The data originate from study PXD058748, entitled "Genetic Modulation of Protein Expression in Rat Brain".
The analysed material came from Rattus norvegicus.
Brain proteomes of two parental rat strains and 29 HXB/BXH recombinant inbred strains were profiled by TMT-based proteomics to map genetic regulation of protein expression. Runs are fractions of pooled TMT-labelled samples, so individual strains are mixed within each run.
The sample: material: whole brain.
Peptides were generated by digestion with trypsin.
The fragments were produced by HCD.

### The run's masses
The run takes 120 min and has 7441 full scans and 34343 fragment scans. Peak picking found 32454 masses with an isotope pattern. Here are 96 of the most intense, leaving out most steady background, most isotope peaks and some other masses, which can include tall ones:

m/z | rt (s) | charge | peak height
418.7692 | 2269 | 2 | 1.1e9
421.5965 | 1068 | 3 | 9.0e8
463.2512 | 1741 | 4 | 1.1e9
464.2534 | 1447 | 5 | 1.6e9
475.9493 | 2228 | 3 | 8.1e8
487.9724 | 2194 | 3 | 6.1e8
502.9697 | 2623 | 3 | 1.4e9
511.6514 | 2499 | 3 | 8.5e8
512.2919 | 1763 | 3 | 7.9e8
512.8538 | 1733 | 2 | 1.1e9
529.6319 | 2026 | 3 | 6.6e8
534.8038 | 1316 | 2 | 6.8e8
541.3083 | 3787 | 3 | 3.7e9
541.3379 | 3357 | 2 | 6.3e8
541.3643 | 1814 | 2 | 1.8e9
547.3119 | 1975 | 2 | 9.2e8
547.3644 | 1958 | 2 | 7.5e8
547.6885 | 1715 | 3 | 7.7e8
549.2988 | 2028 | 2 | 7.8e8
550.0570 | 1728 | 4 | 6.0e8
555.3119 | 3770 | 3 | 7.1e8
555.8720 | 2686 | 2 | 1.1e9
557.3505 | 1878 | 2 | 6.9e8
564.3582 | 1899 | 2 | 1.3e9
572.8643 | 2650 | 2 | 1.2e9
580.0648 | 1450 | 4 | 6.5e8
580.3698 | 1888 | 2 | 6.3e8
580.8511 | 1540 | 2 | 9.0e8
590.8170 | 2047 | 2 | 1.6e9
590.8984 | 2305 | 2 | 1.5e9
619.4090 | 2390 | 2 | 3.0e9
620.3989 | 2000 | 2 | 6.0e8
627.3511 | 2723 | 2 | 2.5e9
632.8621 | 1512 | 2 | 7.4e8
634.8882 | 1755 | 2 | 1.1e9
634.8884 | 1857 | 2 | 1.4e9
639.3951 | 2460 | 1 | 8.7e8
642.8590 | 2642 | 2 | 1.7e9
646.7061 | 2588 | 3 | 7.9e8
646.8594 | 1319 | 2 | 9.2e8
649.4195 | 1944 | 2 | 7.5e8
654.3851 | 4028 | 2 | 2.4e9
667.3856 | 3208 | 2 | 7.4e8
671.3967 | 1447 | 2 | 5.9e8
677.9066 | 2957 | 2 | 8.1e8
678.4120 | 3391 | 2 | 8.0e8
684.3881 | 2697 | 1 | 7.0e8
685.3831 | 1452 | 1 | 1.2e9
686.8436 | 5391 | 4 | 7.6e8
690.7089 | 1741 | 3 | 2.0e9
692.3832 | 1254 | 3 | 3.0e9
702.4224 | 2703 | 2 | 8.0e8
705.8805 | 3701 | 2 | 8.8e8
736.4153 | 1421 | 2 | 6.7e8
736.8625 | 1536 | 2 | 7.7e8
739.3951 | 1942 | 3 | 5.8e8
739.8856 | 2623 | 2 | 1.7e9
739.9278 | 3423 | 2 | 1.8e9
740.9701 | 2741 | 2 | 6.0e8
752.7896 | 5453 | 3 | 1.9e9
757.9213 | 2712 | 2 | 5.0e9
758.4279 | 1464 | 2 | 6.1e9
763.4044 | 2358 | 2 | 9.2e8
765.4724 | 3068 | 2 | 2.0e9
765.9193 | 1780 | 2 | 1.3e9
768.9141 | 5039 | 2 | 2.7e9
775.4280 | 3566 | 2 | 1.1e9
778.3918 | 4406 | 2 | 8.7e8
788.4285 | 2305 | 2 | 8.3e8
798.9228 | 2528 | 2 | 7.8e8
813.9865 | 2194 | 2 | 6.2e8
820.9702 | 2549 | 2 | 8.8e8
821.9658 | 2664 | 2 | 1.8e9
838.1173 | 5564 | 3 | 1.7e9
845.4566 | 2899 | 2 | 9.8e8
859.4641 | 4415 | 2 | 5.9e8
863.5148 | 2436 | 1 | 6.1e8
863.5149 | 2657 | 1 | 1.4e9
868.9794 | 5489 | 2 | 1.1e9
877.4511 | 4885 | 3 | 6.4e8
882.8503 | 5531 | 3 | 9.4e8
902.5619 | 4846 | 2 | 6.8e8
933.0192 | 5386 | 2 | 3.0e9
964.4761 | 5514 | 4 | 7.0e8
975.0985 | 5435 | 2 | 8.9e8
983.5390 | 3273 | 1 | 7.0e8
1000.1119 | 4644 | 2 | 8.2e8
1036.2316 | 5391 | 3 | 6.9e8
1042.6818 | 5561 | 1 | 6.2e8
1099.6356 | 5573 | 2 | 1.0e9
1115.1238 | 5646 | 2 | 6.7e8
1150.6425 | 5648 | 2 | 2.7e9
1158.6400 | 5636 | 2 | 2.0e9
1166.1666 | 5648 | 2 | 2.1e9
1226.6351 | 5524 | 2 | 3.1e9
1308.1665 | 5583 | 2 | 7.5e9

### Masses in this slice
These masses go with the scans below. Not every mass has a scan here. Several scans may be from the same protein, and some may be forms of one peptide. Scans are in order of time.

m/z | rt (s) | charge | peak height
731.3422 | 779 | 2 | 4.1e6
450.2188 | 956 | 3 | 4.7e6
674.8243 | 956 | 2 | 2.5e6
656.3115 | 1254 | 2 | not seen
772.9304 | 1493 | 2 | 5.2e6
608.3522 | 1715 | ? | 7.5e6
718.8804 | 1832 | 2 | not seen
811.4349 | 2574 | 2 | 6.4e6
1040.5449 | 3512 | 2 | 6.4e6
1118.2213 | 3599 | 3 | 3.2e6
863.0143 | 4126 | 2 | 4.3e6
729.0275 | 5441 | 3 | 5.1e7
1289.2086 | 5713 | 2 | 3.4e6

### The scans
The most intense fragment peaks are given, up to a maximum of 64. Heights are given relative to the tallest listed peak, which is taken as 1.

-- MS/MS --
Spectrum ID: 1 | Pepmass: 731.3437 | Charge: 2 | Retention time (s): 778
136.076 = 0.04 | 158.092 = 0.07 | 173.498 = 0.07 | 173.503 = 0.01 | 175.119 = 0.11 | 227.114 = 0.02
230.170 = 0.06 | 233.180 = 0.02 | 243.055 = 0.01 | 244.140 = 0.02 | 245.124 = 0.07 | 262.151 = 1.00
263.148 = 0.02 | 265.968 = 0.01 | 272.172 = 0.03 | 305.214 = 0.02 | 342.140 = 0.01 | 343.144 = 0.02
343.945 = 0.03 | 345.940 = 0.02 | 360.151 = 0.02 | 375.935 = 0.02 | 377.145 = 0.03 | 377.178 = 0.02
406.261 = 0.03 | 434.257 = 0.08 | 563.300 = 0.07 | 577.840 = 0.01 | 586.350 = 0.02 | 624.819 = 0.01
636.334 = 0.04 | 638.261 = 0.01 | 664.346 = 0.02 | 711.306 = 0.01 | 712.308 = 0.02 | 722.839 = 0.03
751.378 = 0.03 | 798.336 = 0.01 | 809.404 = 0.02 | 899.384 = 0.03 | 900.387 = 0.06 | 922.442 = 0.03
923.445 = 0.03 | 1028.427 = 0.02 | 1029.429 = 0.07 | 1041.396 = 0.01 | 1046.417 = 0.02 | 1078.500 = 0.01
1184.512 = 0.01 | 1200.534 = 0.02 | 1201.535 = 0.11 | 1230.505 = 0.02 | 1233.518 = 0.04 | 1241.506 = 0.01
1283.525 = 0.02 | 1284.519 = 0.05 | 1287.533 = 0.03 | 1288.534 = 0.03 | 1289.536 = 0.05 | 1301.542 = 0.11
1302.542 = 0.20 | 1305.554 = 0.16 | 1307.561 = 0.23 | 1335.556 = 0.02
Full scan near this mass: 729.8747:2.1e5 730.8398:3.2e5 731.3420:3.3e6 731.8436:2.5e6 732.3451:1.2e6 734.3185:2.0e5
ID: (+304.21)-EETSGNYDSR [high]
Protein: Protein diaphanous homolog 1 (Diaph1, F1M775)
Peak assignments: imm Y at 136.076, y1-NH3 at 158.092, y1 at 175.119, y2-H2O at 244.140, y2-NH3 at 245.124, y2 at 262.151, whole tag at 305.214, y3-NH3 at 360.151, y3 at 377.178, a1 at 406.261, b1 at 434.257, b2 at 563.300, b3 at 664.346, y6 at 711.306, b4 at 751.378, y7 at 798.336, y8 at 899.384, b6 at 922.442, b6 isotope at 923.445, y9 at 1028.427, b8 at 1200.534

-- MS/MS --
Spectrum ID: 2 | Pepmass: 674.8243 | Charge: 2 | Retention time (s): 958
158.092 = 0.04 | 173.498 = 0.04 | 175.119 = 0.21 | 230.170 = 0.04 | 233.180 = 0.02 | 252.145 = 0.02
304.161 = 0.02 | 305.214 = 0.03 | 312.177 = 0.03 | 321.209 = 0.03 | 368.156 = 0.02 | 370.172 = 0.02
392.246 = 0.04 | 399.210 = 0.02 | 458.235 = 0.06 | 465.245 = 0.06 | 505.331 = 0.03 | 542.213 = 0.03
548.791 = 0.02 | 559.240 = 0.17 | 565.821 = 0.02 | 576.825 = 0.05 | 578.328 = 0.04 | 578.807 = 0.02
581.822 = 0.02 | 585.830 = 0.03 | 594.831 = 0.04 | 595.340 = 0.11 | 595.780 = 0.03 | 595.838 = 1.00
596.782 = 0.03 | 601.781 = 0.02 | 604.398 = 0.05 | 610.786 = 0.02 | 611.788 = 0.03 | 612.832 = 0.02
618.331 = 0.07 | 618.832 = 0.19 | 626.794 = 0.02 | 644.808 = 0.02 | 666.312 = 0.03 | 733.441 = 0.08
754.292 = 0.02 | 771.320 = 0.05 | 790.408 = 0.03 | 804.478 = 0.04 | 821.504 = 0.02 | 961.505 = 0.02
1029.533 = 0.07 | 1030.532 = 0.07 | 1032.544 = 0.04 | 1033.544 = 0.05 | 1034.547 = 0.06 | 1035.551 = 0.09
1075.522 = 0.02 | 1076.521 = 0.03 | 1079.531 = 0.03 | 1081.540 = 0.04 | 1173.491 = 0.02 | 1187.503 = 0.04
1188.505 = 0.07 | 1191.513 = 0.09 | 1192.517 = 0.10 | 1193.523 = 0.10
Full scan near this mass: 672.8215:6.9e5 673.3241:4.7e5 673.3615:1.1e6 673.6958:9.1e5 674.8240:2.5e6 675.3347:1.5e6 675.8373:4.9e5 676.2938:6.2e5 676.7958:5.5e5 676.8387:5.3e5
ID: (+304.21)-C(+57.02)LPDC(+57.02)SHR [high]
Protein: Protein-serine O-palmitoleoyltransferase porcupine (Porcn, A0A8I5Y6B0)
Peak assignments: y1-NH3 at 158.092, y1 at 175.119, whole tag at 305.214, y2 at 312.177, y3 at 399.210, b1 at 465.245, y4-NH3 at 542.213, y4 at 559.240, b2 at 578.328, prec-NH3++ at 666.312, y6-NH3 at 754.292, y6 at 771.320, b4 at 790.408

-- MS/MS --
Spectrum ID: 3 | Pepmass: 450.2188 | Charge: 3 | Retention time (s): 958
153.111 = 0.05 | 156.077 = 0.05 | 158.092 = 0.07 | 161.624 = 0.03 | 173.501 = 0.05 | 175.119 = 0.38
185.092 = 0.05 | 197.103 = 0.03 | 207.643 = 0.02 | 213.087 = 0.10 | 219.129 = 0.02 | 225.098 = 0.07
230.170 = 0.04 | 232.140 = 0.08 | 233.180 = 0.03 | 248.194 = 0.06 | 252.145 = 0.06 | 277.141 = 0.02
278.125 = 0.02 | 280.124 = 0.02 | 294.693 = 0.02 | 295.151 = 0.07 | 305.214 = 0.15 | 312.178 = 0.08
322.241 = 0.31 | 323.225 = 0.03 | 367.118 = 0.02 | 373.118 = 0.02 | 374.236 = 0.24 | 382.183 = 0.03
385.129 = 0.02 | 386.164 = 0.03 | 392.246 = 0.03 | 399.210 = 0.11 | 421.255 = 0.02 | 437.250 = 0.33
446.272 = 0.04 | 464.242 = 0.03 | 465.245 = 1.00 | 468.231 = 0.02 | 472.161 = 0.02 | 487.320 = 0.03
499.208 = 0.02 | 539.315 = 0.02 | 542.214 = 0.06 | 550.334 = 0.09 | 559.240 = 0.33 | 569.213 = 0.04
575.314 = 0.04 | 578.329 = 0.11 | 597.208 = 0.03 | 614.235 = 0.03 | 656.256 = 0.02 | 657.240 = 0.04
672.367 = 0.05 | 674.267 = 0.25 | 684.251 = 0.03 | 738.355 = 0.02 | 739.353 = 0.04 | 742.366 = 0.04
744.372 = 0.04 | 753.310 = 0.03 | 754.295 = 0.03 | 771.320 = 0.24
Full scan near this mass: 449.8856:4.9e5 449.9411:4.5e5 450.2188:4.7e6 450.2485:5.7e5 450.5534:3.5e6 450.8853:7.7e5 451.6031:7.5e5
The same neutral mass as scan 2, at another charge and at about the same time. Recurring here: that scan's b1, b2, y1, y2, y3, y4 and y6.
ID: (+304.21)-C(+57.02)LPDC(+57.02)SHR [high]
Protein: Protein-serine O-palmitoleoyltransferase porcupine (Porcn, A0A8I5Y6B0)
Peak assignments: y1-NH3 at 158.092, y1 at 175.119, internal PD-CO at 185.092, internal SH-CO at 197.103, internal PD at 213.087, internal SH at 225.098, y4++ at 280.124, y2-NH3 at 295.151, whole tag at 305.214, y2 at 312.178, internal C(+57.02)SH-H2O at 367.118, internal PDC(+57.02) at 373.118, y3-NH3 at 382.183, internal C(+57.02)SH at 385.129, y6++ at 386.164, y3 at 399.210, a1 at 437.250, b1 at 465.245, y4-NH3 at 542.214, a2 at 550.334, y4 at 559.240, b2 at 578.329, internal PDC(+57.02)SH at 597.208, y5-H2O at 656.256, y5-NH3 at 657.240, y5 at 674.267, y6-H2O at 753.310, y6-NH3 at 754.295, y6 at 771.320

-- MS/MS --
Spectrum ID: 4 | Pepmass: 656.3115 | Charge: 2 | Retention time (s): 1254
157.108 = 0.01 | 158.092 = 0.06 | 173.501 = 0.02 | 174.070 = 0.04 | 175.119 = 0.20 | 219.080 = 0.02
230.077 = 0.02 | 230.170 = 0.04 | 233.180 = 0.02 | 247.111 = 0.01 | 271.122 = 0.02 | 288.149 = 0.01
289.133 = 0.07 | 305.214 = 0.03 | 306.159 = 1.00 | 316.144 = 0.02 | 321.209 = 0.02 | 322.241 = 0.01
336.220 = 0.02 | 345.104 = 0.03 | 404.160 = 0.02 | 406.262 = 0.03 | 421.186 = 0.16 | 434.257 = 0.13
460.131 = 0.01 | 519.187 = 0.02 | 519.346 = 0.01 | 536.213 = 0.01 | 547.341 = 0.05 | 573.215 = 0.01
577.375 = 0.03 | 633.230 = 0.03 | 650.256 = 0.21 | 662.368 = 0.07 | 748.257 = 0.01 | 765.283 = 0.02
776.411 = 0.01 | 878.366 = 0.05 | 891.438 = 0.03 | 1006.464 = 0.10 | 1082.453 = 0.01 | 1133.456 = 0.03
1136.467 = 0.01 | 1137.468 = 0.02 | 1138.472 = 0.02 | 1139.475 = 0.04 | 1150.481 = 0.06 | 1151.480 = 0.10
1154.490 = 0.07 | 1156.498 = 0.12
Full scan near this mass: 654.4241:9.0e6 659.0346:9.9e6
ID: (+304.21)-EIDNDDMR [high]
Protein: Protein diaphanous homolog 1 (Diaph1, F1M775)
Peak assignments: y1-H2O at 157.108, y1-NH3 at 158.092, y1 at 175.119, internal DN at 230.077, y2-H2O at 288.149, y2-NH3 at 289.133, whole tag at 305.214, y2 at 306.159, internal DND at 345.104, y3-NH3 at 404.160, a1 at 406.262, y3 at 421.186, b1 at 434.257, internal DNDD at 460.131, y4-NH3 at 519.187, a2 at 519.346, y4 at 536.213, b2 at 547.341, y5-NH3 at 633.230, y5 at 650.256, b3 at 662.368, y6-NH3 at 748.257, y6 at 765.283, b4 at 776.411, y7 at 878.366, b5 at 891.438, b6 at 1006.464

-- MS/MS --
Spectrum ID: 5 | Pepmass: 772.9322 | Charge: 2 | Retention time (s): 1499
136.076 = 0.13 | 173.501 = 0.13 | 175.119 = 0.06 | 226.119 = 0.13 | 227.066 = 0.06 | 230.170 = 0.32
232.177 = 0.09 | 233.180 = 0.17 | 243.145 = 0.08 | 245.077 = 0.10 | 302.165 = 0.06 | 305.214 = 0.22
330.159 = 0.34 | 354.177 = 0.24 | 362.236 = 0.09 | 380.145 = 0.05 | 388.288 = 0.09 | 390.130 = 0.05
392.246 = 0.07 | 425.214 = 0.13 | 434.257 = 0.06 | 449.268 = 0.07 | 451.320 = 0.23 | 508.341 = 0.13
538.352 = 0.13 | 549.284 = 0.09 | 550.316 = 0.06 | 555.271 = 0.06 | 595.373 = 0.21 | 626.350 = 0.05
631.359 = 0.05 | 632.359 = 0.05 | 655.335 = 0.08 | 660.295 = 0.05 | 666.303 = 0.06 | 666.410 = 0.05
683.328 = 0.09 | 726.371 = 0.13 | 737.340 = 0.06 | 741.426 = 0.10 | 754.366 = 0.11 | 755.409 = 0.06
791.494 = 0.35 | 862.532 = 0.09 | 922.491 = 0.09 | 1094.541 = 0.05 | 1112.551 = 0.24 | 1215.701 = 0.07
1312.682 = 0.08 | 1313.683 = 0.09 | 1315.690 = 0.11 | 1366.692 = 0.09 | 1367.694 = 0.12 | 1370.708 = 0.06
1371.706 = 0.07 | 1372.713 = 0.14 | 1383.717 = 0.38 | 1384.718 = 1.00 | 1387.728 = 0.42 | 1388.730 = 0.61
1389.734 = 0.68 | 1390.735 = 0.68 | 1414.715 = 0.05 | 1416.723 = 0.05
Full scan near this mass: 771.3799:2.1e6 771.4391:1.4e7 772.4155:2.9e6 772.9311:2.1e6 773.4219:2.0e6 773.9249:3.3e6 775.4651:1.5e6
ID: (+42.01)-MRPQQAPVSGK(+304.21) [high]
Protein: Golgin subfamily A member 7 (Golga7, Q6AYQ1)
Peak assignments: a2 at 302.165, whole tag at 305.214, b2 at 330.159, y1 at 451.320, y2 at 508.341, b4 at 555.271, y3 at 595.373, a5 at 655.335, b5-NH3 at 666.303, b5 at 683.328, a6 at 726.371, b6-NH3 at 737.340, b6 at 754.366, y5 at 791.494, y6 at 862.532, b10 at 1094.541, y9 at 1215.701

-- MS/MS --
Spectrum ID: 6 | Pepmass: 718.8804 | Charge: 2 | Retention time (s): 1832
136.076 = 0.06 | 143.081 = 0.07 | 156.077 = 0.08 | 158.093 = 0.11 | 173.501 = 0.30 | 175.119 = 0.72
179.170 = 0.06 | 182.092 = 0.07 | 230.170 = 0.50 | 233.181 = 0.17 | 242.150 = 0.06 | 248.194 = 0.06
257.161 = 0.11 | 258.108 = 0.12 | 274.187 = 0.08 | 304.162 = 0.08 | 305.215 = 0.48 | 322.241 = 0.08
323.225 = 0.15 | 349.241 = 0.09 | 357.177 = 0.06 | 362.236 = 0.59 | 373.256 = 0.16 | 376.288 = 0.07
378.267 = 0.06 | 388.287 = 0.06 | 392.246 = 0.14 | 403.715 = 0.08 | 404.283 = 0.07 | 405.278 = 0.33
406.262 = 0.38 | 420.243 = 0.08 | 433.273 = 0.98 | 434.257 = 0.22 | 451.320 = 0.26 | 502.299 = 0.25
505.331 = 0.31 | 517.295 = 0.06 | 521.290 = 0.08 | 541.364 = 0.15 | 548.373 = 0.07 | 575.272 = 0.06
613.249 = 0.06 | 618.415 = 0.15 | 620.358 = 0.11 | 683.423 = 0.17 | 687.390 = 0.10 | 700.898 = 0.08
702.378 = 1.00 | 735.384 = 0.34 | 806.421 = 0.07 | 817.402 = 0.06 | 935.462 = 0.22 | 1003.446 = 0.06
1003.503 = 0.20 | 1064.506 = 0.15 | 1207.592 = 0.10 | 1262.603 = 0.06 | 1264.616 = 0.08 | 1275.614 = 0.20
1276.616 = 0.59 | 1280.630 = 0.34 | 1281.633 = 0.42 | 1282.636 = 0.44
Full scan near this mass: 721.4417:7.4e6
ID: (+304.21)-ESVDAEEVVR [high]
Protein: Protocadherin 17 (Predicted) (Pcdh17, A6HU20)
Peak assignments: y1-NH3 at 158.093, y1 at 175.119, y2-NH3 at 257.161, y2 at 274.187, whole tag at 305.215, y3 at 373.256, a1 at 406.262, b1 at 434.257, y4 at 502.299, b2 at 521.290, b3 at 620.358, y6 at 702.378, b4 at 735.384, b5 at 806.421, y7 at 817.402, b6 at 935.462, y9 at 1003.503, b7 at 1064.506

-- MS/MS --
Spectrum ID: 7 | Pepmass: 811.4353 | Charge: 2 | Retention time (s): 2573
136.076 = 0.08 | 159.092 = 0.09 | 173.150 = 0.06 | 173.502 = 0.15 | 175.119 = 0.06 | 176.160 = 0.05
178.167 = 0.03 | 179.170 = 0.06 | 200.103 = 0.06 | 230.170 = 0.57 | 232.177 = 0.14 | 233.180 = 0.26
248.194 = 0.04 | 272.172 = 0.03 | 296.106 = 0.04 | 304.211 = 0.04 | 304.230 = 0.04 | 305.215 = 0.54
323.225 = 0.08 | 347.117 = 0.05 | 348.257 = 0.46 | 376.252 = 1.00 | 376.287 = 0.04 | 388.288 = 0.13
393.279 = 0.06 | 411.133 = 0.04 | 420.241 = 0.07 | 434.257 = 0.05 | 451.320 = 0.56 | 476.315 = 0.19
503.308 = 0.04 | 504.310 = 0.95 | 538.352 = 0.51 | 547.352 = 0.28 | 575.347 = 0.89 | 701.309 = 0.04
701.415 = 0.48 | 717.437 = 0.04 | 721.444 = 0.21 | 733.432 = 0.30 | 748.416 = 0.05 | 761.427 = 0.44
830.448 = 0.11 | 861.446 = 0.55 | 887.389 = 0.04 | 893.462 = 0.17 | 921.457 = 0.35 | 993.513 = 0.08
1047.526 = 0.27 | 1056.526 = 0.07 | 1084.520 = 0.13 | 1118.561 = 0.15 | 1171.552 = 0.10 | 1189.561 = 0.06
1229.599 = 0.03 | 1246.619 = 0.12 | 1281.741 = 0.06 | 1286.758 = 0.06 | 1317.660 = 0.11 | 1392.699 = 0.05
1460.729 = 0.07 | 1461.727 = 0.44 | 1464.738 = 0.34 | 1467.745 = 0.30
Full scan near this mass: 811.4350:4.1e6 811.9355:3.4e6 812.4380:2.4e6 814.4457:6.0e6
ID: (+304.21)-AQAWC(+57.02)YSK(+304.21) [high]
Protein: Ras-related protein Rab-7a (Rab7a, P09527)
Peak assignments: imm Y at 136.076, imm W at 159.092, internal QA at 200.103, whole tag at 305.215, internal WC(+57.02) at 347.117, a1 at 348.257, b1 at 376.252, internal C(+57.02)YS at 411.133, y1 at 451.320, a2 at 476.315, b2 at 504.310, y2 at 538.352, a3 at 547.352, b3 at 575.347, y3 at 701.415, a4 at 733.432, b4 at 761.427, y4 at 861.446, a5 at 893.462, b5 at 921.457, y5 at 1047.526, a6 at 1056.526, b6 at 1084.520, y6 at 1118.561, b7 at 1171.552, y7-NH3 at 1229.599, y7 at 1246.619

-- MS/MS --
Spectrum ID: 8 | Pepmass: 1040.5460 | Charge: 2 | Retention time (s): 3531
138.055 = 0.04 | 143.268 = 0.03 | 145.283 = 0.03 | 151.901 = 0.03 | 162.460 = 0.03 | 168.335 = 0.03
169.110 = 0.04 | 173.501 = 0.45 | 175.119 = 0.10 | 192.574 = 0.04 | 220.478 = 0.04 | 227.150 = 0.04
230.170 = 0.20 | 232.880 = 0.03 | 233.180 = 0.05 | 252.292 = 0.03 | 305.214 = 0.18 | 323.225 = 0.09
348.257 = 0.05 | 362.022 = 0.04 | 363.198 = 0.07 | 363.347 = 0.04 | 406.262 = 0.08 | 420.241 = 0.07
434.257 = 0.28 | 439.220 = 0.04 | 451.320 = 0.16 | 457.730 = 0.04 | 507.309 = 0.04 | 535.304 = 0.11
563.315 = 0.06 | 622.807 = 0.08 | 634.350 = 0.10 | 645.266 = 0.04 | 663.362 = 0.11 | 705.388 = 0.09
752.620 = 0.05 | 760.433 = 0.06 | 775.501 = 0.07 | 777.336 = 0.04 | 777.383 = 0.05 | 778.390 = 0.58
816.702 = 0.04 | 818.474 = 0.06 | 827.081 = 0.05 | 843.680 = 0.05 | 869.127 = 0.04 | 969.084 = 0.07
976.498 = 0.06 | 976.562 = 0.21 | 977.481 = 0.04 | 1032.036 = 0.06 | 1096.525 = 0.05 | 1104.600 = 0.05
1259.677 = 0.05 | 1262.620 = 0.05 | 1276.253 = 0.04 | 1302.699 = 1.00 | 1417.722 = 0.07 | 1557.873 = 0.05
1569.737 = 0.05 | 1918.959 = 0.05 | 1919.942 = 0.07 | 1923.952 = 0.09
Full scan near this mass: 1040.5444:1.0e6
ID: (+304.21)-ETQDPTAQSLAASLSTR [high]
Protein: von Willebrand factor A domain-containing protein 8 (Vwa8, A0A0G2K3W1)
Peak assignments: y1 at 175.119, whole tag at 305.214, y3 at 363.198, a1 at 406.262, b1 at 434.257, a2 at 507.309, b2 at 535.304, y5 at 563.315, y6 at 634.350, b3 at 663.362, y7 at 705.388, b4 at 778.390, y8 at 818.474, b6 at 976.498, prec-NH3++ at 1032.036, y11 at 1104.600, b9 at 1262.620, y13 at 1302.699, y14 at 1417.722

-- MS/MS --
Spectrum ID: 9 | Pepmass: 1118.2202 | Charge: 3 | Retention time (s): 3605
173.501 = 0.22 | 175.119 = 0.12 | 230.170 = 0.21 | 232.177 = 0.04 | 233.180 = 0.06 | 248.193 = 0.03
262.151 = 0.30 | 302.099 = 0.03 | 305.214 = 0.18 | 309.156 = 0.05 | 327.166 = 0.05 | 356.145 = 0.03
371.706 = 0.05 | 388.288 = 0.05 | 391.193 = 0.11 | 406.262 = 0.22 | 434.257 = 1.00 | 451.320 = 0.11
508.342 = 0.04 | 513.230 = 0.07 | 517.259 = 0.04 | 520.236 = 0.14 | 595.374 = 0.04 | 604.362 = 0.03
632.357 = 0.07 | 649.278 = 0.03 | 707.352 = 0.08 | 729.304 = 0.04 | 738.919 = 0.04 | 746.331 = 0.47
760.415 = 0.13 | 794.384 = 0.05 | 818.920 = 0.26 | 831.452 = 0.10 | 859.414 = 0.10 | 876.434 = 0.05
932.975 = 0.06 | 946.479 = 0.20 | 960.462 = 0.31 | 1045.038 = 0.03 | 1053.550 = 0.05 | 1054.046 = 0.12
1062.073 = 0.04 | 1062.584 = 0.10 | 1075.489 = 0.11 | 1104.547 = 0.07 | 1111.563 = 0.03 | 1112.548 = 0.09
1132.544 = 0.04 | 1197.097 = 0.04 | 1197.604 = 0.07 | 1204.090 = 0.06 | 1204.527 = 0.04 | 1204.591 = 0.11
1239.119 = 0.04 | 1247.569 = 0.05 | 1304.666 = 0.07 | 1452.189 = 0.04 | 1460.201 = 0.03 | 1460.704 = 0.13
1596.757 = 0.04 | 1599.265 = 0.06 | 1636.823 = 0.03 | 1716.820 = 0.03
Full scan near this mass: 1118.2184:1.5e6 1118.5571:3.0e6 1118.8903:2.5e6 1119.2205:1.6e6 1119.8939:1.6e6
ID: (+304.21)-EPTQADGEDQILDK(+304.21)EDTLPEEESR [high]
Protein: Erythrocyte membrane protein band 4.1-like 2 (Epb41l2, A0A0G2K162)
Peak assignments: y1 at 175.119, y2 at 262.151, internal DGE at 302.099, whole tag at 305.214, internal PTQ-H2O at 309.156, internal PTQ at 327.166, internal PEE at 356.145, y3 at 391.193, a1 at 406.262, b1 at 434.257, internal PTQAD at 513.230, y4 at 520.236, a3 at 604.362, b3 at 632.357, y5 at 649.278, y6-NH3 at 729.304, y6 at 746.331, b4 at 760.415, y11++ at 818.920, b5 at 831.452, y7 at 859.414, y12++ at 876.434, y13++ at 932.975, b6 at 946.479, y8 at 960.462, y15-NH3++ at 1045.038, y15++ at 1053.550, y15++ isotope at 1054.046, y9 at 1075.489, prec-NH3+++ at 1112.548, b8 at 1132.544, b16++ at 1197.097, b16++ isotope at 1197.604, y18++ at 1204.090, y10 at 1204.527, y18++ isotope at 1204.591, b17-NH3++ at 1239.119, b9 at 1247.569, y23++ at 1460.201, y11 at 1636.823, b13 at 1716.820
Likely co-fragmented peptide: (+304.21)-TEGDSPAAALSPQMHQESVQQDFSGK(+304.21) (3+, m/z 1118.55): y1 at 451.320, y2 at 508.342, y3 at 595.374, b4 at 707.352, b5 at 794.384, b9 at 1104.547, b11 at 1304.666

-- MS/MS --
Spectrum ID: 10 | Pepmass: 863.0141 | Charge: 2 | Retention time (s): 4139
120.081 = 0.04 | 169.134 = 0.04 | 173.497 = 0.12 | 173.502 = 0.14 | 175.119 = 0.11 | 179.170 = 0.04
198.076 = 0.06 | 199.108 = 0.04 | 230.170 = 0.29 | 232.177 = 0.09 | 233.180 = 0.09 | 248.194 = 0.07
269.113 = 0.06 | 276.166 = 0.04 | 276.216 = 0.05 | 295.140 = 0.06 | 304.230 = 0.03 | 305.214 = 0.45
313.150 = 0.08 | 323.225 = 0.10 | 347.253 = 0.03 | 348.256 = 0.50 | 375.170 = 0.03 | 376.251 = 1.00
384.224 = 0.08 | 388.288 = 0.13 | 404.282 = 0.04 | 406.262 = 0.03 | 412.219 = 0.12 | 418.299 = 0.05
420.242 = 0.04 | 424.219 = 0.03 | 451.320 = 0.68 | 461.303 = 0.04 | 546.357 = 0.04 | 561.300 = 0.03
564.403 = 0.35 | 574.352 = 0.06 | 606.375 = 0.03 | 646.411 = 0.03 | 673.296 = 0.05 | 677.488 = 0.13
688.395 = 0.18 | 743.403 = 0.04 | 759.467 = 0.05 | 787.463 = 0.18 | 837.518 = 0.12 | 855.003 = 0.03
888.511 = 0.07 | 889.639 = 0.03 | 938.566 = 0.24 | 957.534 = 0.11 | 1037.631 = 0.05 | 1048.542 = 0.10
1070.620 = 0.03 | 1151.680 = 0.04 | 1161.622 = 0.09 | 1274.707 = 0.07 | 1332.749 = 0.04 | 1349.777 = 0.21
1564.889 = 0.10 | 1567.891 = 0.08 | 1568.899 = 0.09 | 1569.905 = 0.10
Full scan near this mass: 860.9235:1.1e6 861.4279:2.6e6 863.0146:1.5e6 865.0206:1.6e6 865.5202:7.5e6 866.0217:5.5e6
ID: (+304.21)-APTNVTC(+57.02)ILK(+304.21) [high]
Protein: von Willebrand factor A domain-containing protein 8 (Vwa8, A0A0G2K3W1)
Peak assignments: internal PT at 199.108, internal PTN-H2O at 295.140, whole tag at 305.214, internal PTN at 313.150, a1 at 348.256, internal TC(+57.02)I at 375.170, b1 at 376.251, internal PTNV at 412.219, y1 at 451.320, a3 at 546.357, y2 at 564.403, b3 at 574.352, internal PTNVTC(+57.02) at 673.296, y3 at 677.488, b4 at 688.395, a5 at 759.467, b5 at 787.463, y4 at 837.518, b6 at 888.511, y5 at 938.566, y6 at 1037.631, b7 at 1048.542, y7 at 1151.680, b8 at 1161.622, b9 at 1274.707, y9-NH3 at 1332.749, y9 at 1349.777

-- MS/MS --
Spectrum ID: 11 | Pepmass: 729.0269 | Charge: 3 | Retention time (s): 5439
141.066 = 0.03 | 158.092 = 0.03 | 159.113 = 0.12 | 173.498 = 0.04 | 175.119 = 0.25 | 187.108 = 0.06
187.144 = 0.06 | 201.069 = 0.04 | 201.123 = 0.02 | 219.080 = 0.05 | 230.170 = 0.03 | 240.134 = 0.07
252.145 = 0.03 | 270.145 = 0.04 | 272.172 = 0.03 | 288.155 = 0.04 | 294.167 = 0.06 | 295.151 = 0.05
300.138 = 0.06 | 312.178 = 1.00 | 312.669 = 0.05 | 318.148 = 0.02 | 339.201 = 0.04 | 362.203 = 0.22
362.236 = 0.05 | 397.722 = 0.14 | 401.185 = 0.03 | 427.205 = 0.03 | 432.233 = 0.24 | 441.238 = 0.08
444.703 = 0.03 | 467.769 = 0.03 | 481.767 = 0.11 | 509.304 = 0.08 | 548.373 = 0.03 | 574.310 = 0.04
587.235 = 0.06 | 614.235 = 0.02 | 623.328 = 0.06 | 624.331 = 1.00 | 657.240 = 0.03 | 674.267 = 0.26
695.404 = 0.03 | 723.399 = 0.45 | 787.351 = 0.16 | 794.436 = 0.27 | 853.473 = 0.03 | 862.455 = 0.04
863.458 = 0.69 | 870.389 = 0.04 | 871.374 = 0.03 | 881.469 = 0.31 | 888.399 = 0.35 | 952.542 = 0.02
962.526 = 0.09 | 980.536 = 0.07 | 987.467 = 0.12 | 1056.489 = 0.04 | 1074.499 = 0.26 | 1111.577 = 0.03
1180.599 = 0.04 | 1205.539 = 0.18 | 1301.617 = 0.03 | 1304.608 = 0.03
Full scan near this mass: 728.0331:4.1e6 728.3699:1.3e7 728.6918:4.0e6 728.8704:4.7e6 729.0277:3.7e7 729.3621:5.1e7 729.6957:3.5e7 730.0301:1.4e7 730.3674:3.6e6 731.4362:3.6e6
ID: (+304.21)-GFDVASVMSVTLSC(+57.02)DHR [high]
Protein: Dihydrolipoyllysine-residue acetyltransferase component of pyruvate dehydrogenase complex, mitochondrial (Dlat, P08461)
Peak assignments: y1-NH3 at 158.092, internal SV-CO at 159.113, y1 at 175.119, internal SV at 187.108, internal MS-H2O at 201.069, internal VT at 201.123, internal MS at 219.080, internal SVT-H2O at 270.145, internal SVT at 288.155, y2-H2O at 294.167, y2-NH3 at 295.151, internal SVM-H2O at 300.138, y2 at 312.178, internal SVM at 318.148, b1 at 362.236, y3 at 427.205, y7++ at 444.703, b2 at 509.304, y4 at 587.235, b3 at 624.331, y5-NH3 at 657.240, y5 at 674.267, a4 at 695.404, b4 at 723.399, y6 at 787.351, b5 at 794.436, a6 at 853.473, b6-H2O at 863.458, y7-H2O at 870.389, y7-NH3 at 871.374, b6 at 881.469, y7 at 888.399, a7 at 952.542, b7-H2O at 962.526, b7 at 980.536, y8 at 987.467, y9-H2O at 1056.489, y9 at 1074.499, b8 at 1111.577, b9-H2O at 1180.599, y10 at 1205.539, y11 at 1304.608

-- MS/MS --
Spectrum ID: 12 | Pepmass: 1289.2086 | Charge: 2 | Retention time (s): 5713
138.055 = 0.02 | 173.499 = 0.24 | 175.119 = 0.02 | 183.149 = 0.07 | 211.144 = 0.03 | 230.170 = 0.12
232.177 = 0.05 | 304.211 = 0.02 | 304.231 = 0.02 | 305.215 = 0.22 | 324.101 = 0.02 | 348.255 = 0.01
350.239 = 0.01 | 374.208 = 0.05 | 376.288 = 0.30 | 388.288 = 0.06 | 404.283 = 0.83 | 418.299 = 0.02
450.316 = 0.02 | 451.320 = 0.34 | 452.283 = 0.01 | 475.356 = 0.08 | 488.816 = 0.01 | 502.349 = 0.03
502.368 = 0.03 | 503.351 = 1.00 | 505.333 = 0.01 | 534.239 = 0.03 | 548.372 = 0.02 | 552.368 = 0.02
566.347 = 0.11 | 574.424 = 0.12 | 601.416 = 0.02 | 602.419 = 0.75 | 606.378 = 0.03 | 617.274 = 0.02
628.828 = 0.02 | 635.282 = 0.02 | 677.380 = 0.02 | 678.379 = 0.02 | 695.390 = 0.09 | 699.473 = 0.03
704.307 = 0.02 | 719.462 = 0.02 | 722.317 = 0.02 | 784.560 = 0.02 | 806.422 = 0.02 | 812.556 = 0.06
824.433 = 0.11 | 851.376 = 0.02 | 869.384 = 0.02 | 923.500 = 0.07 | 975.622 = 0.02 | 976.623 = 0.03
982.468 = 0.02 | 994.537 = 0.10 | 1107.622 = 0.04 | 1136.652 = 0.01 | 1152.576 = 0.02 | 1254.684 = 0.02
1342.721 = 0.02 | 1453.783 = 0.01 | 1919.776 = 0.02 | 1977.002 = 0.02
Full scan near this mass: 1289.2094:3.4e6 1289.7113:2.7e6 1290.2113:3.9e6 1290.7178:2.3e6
ID: (+304.21)-VVVPIYC(+57.02)TSFLAVEEDK(+304.21) [high]
Protein: Calcium homeostasis endoplasmic reticulum protein (Cherp, D3ZAX5)
Peak assignments: internal PI-CO at 183.149, internal PI at 211.144, whole tag at 305.215, internal YC(+57.02) at 324.101, internal PIY at 374.208, a1 at 376.288, b1 at 404.283, y1 at 451.320, a2 at 475.356, b2 at 503.351, internal PIYC(+57.02) at 534.239, y2 at 566.347, a3 at 574.424, b3 at 602.419, internal PIYC(+57.02)T at 635.282, y3-H2O at 677.380, y3 at 695.390, b4 at 699.473, internal PIYC(+57.02)TS at 722.317, a5 at 784.560, y4-H2O at 806.422, b5 at 812.556, y4 at 824.433, y5 at 923.500, b6 at 975.622, y6 at 994.537, y7 at 1107.622, y8 at 1254.684

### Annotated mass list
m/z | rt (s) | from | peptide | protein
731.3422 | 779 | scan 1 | (+304.21)-EETSGNYDSR | Diaph1
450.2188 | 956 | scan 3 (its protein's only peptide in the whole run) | (+304.21)-C(+57.02)LPDC(+57.02)SHR | Porcn (rests on one peptide)
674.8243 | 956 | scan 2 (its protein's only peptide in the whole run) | (+304.21)-C(+57.02)LPDC(+57.02)SHR | Porcn (rests on one peptide)
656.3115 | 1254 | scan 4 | (+304.21)-EIDNDDMR | Diaph1
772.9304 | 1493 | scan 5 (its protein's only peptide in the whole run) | (+42.01)-MRPQQAPVSGK(+304.21) | Golga7 (rests on one peptide)
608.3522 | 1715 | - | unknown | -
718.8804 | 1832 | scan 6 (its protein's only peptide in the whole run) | (+304.21)-ESVDAEEVVR | Pcdh17 (rests on one peptide)
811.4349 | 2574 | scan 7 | (+304.21)-AQAWC(+57.02)YSK(+304.21) | Rab7a
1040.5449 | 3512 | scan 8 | (+304.21)-ETQDPTAQSLAASLSTR | Vwa8
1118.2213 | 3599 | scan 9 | (+304.21)-EPTQADGEDQILDK(+304.21)EDTLPEEESR | Epb41l2
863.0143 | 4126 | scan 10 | (+304.21)-APTNVTC(+57.02)ILK(+304.21) | Vwa8
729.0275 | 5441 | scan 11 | (+304.21)-GFDVASVMSVTLSC(+57.02)DHR | Dlat
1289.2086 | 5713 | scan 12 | (+304.21)-VVVPIYC(+57.02)TSFLAVEEDK(+304.21) | Cherp

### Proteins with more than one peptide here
- Scans 1 and 4: 2 peptides of Protein diaphanous homolog 1 (Diaph1, F1M775). These scans cover residues 203-212 and 352-359 of its 1265 residues.
- Scans 8 and 10: 2 peptides of von Willebrand factor A domain-containing protein 8 (Vwa8, A0A0G2K3W1). These scans cover residues 643-659 and 851-860 of its 1905 residues.